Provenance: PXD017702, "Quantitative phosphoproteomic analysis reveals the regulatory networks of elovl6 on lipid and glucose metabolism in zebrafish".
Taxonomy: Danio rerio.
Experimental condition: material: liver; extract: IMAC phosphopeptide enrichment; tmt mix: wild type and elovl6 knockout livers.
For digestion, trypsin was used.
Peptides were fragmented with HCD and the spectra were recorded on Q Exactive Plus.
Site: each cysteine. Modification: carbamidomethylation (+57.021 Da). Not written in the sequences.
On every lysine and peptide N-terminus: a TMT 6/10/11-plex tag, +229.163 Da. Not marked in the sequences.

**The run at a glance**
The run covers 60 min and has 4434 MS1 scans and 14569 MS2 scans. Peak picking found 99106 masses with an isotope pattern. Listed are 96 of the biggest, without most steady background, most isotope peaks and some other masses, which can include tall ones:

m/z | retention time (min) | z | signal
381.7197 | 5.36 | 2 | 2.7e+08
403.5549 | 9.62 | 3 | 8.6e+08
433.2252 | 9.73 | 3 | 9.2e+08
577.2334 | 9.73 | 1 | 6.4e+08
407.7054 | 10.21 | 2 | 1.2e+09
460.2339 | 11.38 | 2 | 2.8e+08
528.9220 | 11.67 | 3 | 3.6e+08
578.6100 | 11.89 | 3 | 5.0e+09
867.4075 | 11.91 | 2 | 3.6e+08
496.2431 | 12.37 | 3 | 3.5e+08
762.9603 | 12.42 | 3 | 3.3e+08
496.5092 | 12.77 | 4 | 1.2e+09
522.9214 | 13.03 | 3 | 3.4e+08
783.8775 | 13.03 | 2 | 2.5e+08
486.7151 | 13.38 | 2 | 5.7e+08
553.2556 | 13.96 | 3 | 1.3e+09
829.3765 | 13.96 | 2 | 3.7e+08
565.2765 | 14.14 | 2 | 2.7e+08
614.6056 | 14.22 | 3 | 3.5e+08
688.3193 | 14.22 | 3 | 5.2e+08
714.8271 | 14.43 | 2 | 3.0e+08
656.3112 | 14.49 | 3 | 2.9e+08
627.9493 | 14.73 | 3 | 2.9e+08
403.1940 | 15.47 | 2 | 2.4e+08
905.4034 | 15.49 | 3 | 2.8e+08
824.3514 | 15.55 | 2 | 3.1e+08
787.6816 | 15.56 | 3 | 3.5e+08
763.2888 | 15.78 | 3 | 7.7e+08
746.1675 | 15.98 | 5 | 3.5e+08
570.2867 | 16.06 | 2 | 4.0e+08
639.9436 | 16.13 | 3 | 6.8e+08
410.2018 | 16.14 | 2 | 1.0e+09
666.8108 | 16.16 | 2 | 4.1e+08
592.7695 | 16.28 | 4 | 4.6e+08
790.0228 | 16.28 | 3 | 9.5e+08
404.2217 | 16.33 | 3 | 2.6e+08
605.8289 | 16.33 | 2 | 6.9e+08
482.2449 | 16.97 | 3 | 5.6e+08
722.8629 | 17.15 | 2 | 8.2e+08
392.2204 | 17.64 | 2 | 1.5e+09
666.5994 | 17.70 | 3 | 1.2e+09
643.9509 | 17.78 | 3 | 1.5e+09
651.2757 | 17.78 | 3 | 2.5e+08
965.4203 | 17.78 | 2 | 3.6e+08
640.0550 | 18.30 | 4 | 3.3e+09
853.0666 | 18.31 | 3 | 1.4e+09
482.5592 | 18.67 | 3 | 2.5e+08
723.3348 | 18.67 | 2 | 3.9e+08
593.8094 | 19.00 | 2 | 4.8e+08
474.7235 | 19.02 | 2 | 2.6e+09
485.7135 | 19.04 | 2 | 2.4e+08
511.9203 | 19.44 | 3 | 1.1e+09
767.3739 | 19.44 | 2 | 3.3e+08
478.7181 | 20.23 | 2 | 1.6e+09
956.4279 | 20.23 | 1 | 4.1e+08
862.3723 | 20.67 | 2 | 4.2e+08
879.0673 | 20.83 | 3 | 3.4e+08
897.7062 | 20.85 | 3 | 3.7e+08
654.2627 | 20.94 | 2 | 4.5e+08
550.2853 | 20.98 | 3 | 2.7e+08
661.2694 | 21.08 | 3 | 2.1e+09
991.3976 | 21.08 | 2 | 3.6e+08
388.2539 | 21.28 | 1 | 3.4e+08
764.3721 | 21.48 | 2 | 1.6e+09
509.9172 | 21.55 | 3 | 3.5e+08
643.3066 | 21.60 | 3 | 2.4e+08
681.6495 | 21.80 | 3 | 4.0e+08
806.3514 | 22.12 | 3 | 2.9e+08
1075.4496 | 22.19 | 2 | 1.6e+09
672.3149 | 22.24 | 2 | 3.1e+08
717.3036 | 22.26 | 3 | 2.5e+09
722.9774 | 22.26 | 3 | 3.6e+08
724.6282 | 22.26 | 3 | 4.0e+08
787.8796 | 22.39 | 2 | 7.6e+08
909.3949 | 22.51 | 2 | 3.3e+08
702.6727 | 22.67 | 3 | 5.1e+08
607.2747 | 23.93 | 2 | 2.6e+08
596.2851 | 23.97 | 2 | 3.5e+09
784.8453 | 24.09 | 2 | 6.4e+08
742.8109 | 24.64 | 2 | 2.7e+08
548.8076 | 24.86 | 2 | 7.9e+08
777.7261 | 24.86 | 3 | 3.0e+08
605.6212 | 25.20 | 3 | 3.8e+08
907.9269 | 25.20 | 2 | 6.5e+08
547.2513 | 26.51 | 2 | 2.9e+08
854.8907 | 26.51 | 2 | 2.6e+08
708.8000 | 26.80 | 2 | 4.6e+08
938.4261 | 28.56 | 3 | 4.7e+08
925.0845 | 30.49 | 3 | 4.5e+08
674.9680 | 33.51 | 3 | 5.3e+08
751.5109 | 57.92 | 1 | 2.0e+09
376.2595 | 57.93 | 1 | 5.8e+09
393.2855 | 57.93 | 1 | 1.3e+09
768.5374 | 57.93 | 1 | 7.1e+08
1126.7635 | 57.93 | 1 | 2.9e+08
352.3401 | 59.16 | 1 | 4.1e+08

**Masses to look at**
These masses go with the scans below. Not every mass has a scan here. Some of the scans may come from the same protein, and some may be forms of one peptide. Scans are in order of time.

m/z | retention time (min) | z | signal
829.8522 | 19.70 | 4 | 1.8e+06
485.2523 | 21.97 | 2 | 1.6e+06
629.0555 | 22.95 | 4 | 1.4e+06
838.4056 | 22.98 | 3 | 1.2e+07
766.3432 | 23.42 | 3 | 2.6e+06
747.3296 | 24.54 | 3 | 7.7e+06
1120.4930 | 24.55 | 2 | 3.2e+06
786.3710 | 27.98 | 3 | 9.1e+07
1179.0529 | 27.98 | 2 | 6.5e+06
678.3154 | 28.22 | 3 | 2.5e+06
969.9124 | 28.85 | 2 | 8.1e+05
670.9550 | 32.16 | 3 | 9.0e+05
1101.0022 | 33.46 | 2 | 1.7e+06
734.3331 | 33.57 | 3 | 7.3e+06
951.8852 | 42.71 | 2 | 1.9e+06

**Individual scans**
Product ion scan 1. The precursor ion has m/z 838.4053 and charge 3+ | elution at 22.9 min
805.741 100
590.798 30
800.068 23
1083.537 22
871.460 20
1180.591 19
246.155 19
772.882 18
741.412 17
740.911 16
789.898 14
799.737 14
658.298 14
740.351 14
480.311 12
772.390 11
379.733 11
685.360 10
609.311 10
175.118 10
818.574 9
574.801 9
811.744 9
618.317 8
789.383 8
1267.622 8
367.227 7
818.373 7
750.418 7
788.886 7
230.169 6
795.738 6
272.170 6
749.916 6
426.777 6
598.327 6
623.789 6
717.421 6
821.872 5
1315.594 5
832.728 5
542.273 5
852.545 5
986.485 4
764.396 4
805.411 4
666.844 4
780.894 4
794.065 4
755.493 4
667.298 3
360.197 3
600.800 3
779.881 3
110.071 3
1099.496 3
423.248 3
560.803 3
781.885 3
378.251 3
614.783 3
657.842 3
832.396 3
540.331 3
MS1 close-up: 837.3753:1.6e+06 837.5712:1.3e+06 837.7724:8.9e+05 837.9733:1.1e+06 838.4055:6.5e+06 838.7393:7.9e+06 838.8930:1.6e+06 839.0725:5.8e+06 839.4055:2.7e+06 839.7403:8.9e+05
Marked peaks:
  175.118 y1
  230.169 intact tag
  246.155 y2
  379.733 b4-H3PO4++
  423.248 b5-H3PO4++
  542.273 y10++
  574.801 b8-H3PO4++
  590.798 y11++
  614.783 b8-H2O++
  618.317 b9-H3PO4++
  623.789 b8++
  658.298 b9-H2O++
  666.844 b10-H3PO4++
  685.360 y6
  772.390 y7
  772.882 b12-H3PO4++
  805.741 prec-H3PO4+++
  821.872 b12++
  832.396 prec-H2O+++
  832.728 prec-NH3+++
  871.460 y8
  986.485 y9
  1083.537 y10
  1180.591 y11
  1267.622 y12
  1315.594 b9-H2O
Candidate: RRFS(ph)SSSESPPDVSPNVEAR [high]; RRFSS(ph)SSESPPDVSPNVEAR [very low]
Source protein: asparaginase (aspg, A0A8M9P006)

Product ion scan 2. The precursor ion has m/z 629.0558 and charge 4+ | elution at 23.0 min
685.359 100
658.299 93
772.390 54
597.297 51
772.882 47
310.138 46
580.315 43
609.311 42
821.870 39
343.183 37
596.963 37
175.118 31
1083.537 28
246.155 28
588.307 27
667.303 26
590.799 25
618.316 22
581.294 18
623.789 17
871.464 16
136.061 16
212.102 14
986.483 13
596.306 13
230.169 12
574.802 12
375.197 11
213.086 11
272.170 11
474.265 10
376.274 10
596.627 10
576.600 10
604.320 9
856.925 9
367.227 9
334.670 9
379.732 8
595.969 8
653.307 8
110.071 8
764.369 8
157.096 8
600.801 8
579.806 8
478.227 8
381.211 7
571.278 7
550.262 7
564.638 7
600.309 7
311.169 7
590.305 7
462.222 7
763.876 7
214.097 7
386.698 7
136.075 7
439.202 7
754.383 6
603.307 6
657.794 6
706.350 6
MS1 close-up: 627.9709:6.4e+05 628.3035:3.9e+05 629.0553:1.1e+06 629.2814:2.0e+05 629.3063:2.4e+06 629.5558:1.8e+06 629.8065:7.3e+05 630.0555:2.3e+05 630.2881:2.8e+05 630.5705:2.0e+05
Same neutral mass as scan 1, at another charge and at about the same time. Recurring here: scan 1's y1, y2, y6, y7, y8, y9, y10 and y11++.
Marked peaks:
  175.118 y1
  212.102 internal-PN
  213.086 internal-PD
  230.169 intact tag
  246.155 y2
  310.138 internal-PPD
  311.169 internal-PNV
  334.670 y6-NH3++
  343.183 y6++
  375.197 y3
  379.732 b4-H3PO4++
  386.698 y7++
  474.265 y4
  550.262 b7-H2O++
  571.278 y5-NH3
  574.802 b8-H3PO4++
  588.307 y5
  590.799 y11++
  618.316 b9-H3PO4++
  623.789 b8++
  658.299 b9-H2O++
  667.303 b9++
  685.359 y6
  754.383 y7-H2O
  772.390 y7
  772.882 b12-H3PO4++
  821.870 b12++
  871.464 y8
  986.483 y9
  1083.537 y10
Candidate: RRFS(ph)SSSESPPDVSPNVEAR [moderate]; RRFSS(ph)SSESPPDVSPNVEAR [very low]; RRFSSS(ph)SESPPDVSPNVEAR [very low]; RRFSSSS(ph)ESPPDVSPNVEAR [very low]
Source protein: asparaginase (aspg, A0A8M9P006)

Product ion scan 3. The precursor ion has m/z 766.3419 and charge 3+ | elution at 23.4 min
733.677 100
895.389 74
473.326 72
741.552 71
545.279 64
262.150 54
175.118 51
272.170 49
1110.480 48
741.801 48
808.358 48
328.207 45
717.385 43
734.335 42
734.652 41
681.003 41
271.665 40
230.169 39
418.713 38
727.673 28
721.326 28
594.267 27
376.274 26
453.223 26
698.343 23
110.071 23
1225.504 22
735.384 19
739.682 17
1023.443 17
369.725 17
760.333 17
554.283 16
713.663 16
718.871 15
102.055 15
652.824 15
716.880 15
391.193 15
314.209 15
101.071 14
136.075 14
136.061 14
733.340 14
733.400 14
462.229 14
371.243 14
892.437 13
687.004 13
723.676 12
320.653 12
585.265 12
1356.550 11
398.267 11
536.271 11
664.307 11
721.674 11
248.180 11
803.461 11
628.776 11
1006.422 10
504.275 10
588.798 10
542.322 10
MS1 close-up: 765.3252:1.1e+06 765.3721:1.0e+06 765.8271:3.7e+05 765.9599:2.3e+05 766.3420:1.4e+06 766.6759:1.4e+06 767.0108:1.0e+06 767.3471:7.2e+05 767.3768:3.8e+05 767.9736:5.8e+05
Marked peaks:
  101.071 immonium Q
  102.055 immonium E
  175.118 y1
  230.169 intact tag
  262.150 y2
  271.665 b3-H3PO4++
  320.653 b3++
  328.207 b4-H3PO4++
  391.193 y3
  418.713 b5-H2O++
  462.229 b6-H2O++
  504.275 y4
  542.322 b3-H3PO4
  545.279 b8-H3PO4++
  585.265 b8-H2O++
  588.798 b9-H3PO4++
  594.267 b8++
  628.776 b9-H2O++
  652.824 b10-H3PO4++
  664.307 y5
  721.326 y6
  733.677 prec-H3PO4+++
  760.333 prec-H2O+++
  808.358 y7
  895.389 y8
  1006.422 y9-NH3
  1023.443 y9
  1110.480 y10
  1225.504 y11
  1356.550 y12
Candidate: RSS(ph)LTSMDSQSSGCLESR [moderate]; RS(ph)SLTSMDSQSSGCLESR [very low]
Source protein: Membrane-associated phosphatidylinositol transfer protein 3 (pitpnm3, A0AC58HD12)

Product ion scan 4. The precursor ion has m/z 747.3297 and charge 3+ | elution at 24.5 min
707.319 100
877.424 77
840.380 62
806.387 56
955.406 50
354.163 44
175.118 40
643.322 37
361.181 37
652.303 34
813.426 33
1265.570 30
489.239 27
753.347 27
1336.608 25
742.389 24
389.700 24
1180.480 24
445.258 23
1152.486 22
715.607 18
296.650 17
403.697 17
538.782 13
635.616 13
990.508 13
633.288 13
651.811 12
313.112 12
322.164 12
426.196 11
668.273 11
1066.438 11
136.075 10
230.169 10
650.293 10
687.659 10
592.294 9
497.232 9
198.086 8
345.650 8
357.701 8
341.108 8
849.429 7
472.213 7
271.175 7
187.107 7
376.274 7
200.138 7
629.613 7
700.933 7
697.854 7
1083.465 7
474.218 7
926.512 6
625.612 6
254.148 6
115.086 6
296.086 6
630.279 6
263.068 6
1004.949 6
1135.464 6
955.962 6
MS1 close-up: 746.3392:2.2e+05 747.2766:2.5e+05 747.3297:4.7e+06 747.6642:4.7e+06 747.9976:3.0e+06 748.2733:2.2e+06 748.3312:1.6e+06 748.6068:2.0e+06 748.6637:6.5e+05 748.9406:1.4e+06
Marked peaks:
  136.075 immonium Y
  175.118 y1
  230.169 intact tag
  263.068 internal-M(ox)D
  361.181 y3
  445.258 b2
  472.213 y4-NH3
  489.239 y4
  592.294 b3
  633.288 y11-H3PO4++
  643.322 b4-CH4SO
  652.303 y5
  707.319 b4
  742.389 b5-CH4SO
  753.347 y6
  806.387 b5
  813.426 b6-CH4SO
  840.380 y7
  849.429 a6
  877.424 b6
  926.512 b7-CH4SO
  955.406 y8
  990.508 b7
  1066.438 y9-NH3
  1083.465 y9
  1152.486 y10-H3PO4
  1265.570 y11-H3PO4
  1336.608 y12-H3PO4
Candidate: SQM(ox)DVALS(ph)QDSTYQGER [very high]
Source protein: Regulator of nonsense transcripts 1 (upf1, F1RCY6)

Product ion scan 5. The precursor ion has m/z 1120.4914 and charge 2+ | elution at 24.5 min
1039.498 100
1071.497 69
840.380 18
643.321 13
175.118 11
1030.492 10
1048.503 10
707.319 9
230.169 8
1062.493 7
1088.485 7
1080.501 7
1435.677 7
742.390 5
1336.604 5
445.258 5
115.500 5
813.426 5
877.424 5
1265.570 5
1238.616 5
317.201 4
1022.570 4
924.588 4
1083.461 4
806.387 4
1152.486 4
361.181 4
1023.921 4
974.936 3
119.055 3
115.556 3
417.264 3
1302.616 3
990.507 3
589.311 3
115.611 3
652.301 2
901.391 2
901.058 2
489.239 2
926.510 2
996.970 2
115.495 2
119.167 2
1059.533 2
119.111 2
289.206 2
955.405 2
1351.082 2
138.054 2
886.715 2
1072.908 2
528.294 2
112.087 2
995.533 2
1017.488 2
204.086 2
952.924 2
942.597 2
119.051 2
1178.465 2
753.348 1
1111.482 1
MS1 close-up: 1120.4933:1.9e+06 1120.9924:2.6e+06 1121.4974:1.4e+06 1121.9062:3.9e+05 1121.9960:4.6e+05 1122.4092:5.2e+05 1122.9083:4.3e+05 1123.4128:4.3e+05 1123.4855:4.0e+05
The same neutral mass as scan 4, in a different charge state and at about the same time. Shared peaks include that scan's y1, y3, y4, y5, y6, y7, y8 and y9.
Marked peaks:
  112.087 immonium R-NH3
  175.118 y1
  230.169 intact tag
  289.206 a1
  317.201 b1
  361.181 y3
  417.264 a2
  445.258 b2
  489.239 y4
  528.294 b3-CH4SO
  643.321 b4-CH4SO
  652.301 y5
  707.319 b4
  742.390 b5-CH4SO
  753.348 y6
  806.387 b5
  813.426 b6-CH4SO
  840.380 y7
  877.424 b6
  926.510 b7-CH4SO
  955.405 y8
  990.507 b7
  1059.533 b8-H3PO4
  1071.497 prec-H3PO4++
  1083.461 y9
  1088.485 prec-CH4SO++
  1111.482 prec-H2O++
  1152.486 y10-H3PO4
  1265.570 y11-H3PO4
  1302.616 b10-H3PO4
  1336.604 y12-H3PO4
  1435.677 y13-H3PO4
Candidate: SQM(ox)DVALS(ph)QDSTYQGER [very high]
Source protein: Regulator of nonsense transcripts 1 (upf1, F1RCY6)

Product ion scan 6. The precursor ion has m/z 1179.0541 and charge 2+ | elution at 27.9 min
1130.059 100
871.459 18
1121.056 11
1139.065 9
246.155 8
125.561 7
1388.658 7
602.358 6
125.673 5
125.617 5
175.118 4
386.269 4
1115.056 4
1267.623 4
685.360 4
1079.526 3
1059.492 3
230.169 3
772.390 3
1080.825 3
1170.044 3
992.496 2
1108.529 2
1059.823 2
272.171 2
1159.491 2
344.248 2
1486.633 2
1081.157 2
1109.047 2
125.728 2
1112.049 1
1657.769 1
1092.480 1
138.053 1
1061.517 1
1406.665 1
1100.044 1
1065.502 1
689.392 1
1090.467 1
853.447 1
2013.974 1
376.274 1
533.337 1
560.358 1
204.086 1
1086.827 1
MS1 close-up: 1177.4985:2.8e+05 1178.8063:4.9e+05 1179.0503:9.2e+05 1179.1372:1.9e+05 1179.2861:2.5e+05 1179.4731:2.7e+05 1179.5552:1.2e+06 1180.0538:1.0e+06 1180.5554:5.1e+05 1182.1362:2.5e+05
Against scan 1, this peptide measures about 156.10 Da lighter. The peaks in common include scan 1's y1, y2, y6, y7, y8 and y12.
Marked peaks:
  175.118 y1
  230.169 intact tag
  246.155 y2
  386.269 b1
  533.337 b2
  602.358 b3-H3PO4
  685.360 y6
  689.392 b4-H3PO4
  772.390 y7
  853.447 y8-H2O
  871.459 y8
  992.496 b7-H3PO4
  1079.526 b8-H3PO4
  1090.467 b7
  1130.059 prec-H3PO4++
  1159.491 b8-H2O
  1170.044 prec-H2O++
  1267.623 y12
  1388.658 b11-H3PO4
  1486.633 b11
  1657.769 y16
  2013.974 b17-H3PO4
Candidate: RFS(ph)SSSESPPDVSPNVEAR [high]
Source protein: asparaginase (aspg, A0A8M9P006)

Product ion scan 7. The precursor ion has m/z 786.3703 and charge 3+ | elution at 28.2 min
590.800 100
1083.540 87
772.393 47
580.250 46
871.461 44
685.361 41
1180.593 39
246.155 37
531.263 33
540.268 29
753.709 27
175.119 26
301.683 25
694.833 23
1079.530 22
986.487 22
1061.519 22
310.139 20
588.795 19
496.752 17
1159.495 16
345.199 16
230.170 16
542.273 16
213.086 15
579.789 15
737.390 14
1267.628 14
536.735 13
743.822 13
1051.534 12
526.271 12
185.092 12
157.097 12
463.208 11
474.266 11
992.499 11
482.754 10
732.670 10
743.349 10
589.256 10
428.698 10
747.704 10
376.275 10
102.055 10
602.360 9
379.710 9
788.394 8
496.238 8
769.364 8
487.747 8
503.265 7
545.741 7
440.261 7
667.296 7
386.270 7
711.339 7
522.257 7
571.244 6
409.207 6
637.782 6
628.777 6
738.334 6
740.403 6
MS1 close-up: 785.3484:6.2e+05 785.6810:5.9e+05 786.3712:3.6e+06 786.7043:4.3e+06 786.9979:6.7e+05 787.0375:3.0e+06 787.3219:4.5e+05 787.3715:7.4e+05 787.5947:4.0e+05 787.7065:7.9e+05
The same neutral mass as scan 6, in a different charge state and at about the same time. Shared peaks include scan 6's b1, y1, y2, y6, y7, y8 and y12.
Marked peaks:
  102.055 immonium E
  157.097 internal-SP-CO
  175.119 y1
  185.092 internal-SP
  213.086 internal-PD
  230.170 intact tag
  246.155 y2
  301.683 b3-H3PO4++
  310.139 internal-PPD
  345.199 b4-H3PO4++
  386.270 b1
  409.207 internal-PPDV
  428.698 b5-H2O++
  474.266 y4
  496.238 internal-PPDVS
  496.752 b7-H3PO4++
  536.735 b7-H2O++
  540.268 b8-H3PO4++
  542.273 y10++
  545.741 b7++
  580.250 b8-H2O++
  588.795 b9-H3PO4++
  589.256 b8++
  590.800 y11++
  602.360 b3-H3PO4
  628.777 b9-H2O++
  637.782 b9++
  685.361 y6
  694.833 b11-H3PO4++
  743.822 b11++
  753.709 prec-H3PO4+++
  769.364 b4-H2O
  772.393 y7
  871.461 y8
  986.487 y9
  992.499 b7-H3PO4
  1079.530 b8-H3PO4
  1083.540 y10
  1159.495 b8-H2O
  1180.593 y11
  1267.628 y12
Candidate: RFS(ph)SSSESPPDVSPNVEAR [high]; RFSS(ph)SSESPPDVSPNVEAR [very low]
Source protein: asparaginase (aspg, A0A8M9P006)

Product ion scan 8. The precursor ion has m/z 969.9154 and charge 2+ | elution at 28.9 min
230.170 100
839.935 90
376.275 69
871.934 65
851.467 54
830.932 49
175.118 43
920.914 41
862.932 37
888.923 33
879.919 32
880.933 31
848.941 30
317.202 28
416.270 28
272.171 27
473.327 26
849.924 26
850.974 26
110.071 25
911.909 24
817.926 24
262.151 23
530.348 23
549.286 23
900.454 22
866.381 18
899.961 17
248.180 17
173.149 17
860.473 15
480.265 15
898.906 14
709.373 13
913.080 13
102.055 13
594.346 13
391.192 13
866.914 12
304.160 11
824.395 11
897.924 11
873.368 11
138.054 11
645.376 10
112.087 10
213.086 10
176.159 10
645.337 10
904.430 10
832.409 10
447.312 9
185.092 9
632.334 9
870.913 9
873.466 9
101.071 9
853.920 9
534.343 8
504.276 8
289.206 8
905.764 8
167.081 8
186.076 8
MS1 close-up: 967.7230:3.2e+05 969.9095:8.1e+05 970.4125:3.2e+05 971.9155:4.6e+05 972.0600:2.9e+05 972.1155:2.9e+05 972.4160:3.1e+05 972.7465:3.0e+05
Marked peaks:
  230.170 intact tag
  289.206 a1
  317.202 b1
  376.275 y1
  480.265 b2
  530.348 y3-CH4SO
  549.286 b3-H3PO4
  594.346 y3
  645.376 y4-CH4SO
  709.373 y4
  824.395 y5
  920.914 prec-H3PO4++
Candidate: SYS(ph)S(ph)TSIDDAM(ox)K [low]; SYS(ph)STS(ph)IDDAM(ox)K [very low]; SYS(ph)ST(ph)SIDDAM(ox)K [very low]
Source protein: RalBP1-associated Eps domain-containing protein 2 isoform X1 (reps2, A0A8M2B9B6)

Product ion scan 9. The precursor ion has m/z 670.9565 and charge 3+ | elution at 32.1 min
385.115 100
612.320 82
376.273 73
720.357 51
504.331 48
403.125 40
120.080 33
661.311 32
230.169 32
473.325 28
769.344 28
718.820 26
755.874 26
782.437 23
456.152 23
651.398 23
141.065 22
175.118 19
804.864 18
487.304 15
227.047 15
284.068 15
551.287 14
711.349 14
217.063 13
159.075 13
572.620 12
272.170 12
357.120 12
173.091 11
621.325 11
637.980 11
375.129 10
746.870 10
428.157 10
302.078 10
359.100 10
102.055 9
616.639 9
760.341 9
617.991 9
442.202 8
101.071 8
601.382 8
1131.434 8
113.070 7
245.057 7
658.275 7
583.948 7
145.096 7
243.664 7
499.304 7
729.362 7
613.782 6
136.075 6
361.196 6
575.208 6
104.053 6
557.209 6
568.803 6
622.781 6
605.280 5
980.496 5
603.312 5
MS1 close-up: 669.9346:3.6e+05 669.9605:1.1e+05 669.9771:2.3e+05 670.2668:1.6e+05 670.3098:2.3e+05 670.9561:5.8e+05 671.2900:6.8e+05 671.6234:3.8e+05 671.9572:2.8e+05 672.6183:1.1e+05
Marked peaks: none made
Candidate: unidentified

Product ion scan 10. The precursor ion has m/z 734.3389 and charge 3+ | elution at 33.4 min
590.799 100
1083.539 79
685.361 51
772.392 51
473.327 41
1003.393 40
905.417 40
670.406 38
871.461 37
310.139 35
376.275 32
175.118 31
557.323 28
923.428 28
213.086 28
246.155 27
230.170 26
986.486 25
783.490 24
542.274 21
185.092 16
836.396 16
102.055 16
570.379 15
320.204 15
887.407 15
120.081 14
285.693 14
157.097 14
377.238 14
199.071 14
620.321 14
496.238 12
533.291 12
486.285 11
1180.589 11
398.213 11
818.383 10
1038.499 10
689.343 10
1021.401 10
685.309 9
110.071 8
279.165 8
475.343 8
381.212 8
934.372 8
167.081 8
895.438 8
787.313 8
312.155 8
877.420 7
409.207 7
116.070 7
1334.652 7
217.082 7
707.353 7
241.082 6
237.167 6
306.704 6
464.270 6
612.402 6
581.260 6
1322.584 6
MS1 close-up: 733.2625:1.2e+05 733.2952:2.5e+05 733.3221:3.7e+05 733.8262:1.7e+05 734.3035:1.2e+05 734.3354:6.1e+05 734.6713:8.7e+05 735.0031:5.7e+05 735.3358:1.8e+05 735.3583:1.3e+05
Compared with scan 7, the neutral mass is about 156.09 Da lighter. Recurring here: scan 7's y6, y7, y8, y9, y10, y10++, y11 and y11++.
Marked peaks:
  102.055 immonium E
  120.081 immonium F
  157.097 internal-SP-CO
  167.081 internal-SP-H2O
  175.118 y1
  185.092 internal-SP
  199.071 internal-SE-H2O
  213.086 internal-PD
  217.082 internal-SE
  230.170 intact tag
  246.155 y2
  310.139 internal-PPD
  312.155 internal-PDV
  377.238 b1
  409.207 internal-PPDV
  464.270 b2
  496.238 internal-PPDVS
  533.291 b3-H3PO4
  542.274 y10++
  590.799 y11++
  620.321 b4-H3PO4
  685.361 y6
  707.353 b5-H3PO4
  772.392 y7
  787.313 b5-H2O
  836.396 b6-H3PO4
  871.461 y8
  923.428 b7-H3PO4
  934.372 b6
  986.486 y9
  1003.393 b7-H2O
  1021.401 b7
  1083.539 y10
  1180.589 y11
Candidate: FSS(ph)SSESPPDVSPNVEAR [moderate]; FSSS(ph)SESPPDVSPNVEAR [very low]; FSSSS(ph)ESPPDVSPNVEAR [very low]
Source protein: asparaginase (aspg, A0A8M9P006)

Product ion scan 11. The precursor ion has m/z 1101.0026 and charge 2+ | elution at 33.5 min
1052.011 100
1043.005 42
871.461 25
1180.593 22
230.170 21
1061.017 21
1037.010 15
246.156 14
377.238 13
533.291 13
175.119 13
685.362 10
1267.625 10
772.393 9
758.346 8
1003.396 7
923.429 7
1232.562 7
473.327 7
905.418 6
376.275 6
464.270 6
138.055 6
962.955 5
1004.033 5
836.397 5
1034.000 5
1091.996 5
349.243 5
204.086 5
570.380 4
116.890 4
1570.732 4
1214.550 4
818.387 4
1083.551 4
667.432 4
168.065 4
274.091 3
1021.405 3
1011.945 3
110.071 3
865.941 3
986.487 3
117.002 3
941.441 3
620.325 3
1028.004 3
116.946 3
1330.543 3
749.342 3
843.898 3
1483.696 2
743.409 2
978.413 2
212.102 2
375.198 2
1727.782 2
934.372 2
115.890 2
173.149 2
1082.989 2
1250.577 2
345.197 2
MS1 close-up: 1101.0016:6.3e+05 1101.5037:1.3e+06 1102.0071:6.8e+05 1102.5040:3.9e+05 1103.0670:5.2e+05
Relative to scan 7, the neutral mass is about 156.10 Da lighter. Shared peaks include that scan's y1, y2, y6, y7, y8, y9, y11 and y12.
Marked peaks:
  175.119 y1
  212.102 internal-PN
  230.170 intact tag
  246.156 y2
  349.243 a1
  375.198 y3
  377.238 b1
  464.270 b2
  533.291 b3-H3PO4
  620.325 b4-H3PO4
  685.362 y6
  772.393 y7
  836.397 b6-H3PO4
  871.461 y8
  923.429 b7-H3PO4
  934.372 b6
  986.487 y9
  1003.396 b7-H2O
  1021.405 b7
  1052.011 prec-H3PO4++
  1091.996 prec-H2O++
  1180.593 y11
  1232.562 b10-H3PO4
  1267.625 y12
  1330.543 b10
  1483.696 y14
  1570.732 y15
Candidate: FSS(ph)SSESPPDVSPNVEAR [high]
Source protein: asparaginase (aspg, A0A8M9P006)

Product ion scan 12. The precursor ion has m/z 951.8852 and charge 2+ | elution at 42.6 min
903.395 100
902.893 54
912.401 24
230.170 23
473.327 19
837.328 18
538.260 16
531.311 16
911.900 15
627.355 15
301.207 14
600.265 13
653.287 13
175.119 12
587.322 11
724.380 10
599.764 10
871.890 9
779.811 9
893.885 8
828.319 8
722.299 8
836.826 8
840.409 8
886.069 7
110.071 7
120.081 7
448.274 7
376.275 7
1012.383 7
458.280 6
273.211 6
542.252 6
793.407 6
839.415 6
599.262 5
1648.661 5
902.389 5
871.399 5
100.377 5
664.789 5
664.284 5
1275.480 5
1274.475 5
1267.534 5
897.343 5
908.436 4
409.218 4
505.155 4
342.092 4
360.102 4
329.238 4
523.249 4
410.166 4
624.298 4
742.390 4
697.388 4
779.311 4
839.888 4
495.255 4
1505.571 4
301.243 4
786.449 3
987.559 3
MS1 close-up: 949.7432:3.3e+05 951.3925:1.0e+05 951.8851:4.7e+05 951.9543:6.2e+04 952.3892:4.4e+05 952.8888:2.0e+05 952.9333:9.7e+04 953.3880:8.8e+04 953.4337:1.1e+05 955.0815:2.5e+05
Marked peaks:
  120.081 immonium F
  175.119 y1
  230.170 intact tag
  273.211 a1
  301.207 b1
  342.092 internal-DDE-H2O
  360.102 internal-DDE
  409.218 y3
  448.274 b2
  531.311 b3-H3PO4
  538.260 y4
  653.287 y5
  793.407 b5-H3PO4
  902.893 prec-H3PO4++
  903.395 prec-H3PO4++ isotope
  908.436 b6-H3PO4
  1012.383 y8
  1267.534 b9-H3PO4
  1274.475 y10
  1275.480 y10 isotope
Candidate: AFT(ph)FDDEDDEFSR [very high]
Source protein: Spermatogenesis-defective protein 39 homolog (vipas39, Q5TYV4)

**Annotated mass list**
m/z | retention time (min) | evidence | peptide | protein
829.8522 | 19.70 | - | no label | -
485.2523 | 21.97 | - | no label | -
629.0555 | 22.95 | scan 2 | RRFS(ph)SSSESPPDVSPNVEAR (site uncertain) | aspg
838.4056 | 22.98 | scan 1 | RRFS(ph)SSSESPPDVSPNVEAR (site uncertain) | aspg
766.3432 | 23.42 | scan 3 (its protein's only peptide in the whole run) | RSS(ph)LTSMDSQSSGCLESR (site uncertain) | pitpnm3 (rests on one peptide)
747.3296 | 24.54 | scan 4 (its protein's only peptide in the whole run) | SQM(ox)DVALS(ph)QDSTYQGER | upf1 (rests on one peptide)
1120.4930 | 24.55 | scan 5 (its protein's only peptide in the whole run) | SQM(ox)DVALS(ph)QDSTYQGER | upf1 (rests on one peptide)
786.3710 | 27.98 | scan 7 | RFS(ph)SSSESPPDVSPNVEAR (site uncertain) | aspg
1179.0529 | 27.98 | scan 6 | RFS(ph)SSSESPPDVSPNVEAR | aspg
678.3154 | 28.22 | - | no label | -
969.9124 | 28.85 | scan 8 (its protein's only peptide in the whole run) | SYS(ph)S(ph)TSIDDAM(ox)K (site uncertain) | reps2 (rests on one peptide)
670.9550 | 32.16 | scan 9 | no label | -
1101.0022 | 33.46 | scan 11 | FSS(ph)SSESPPDVSPNVEAR | aspg
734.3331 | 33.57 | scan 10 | FSS(ph)SSESPPDVSPNVEAR (site uncertain) | aspg
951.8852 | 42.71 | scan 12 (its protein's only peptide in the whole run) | AFT(ph)FDDEDDEFSR | vipas39 (rests on one peptide)

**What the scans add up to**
- Scans 1, 2, 6, 7, 10 and 11: 3 peptides of asparaginase (aspg, A0A8M9P006). These scans cover residues 50-69 of its 670 residues.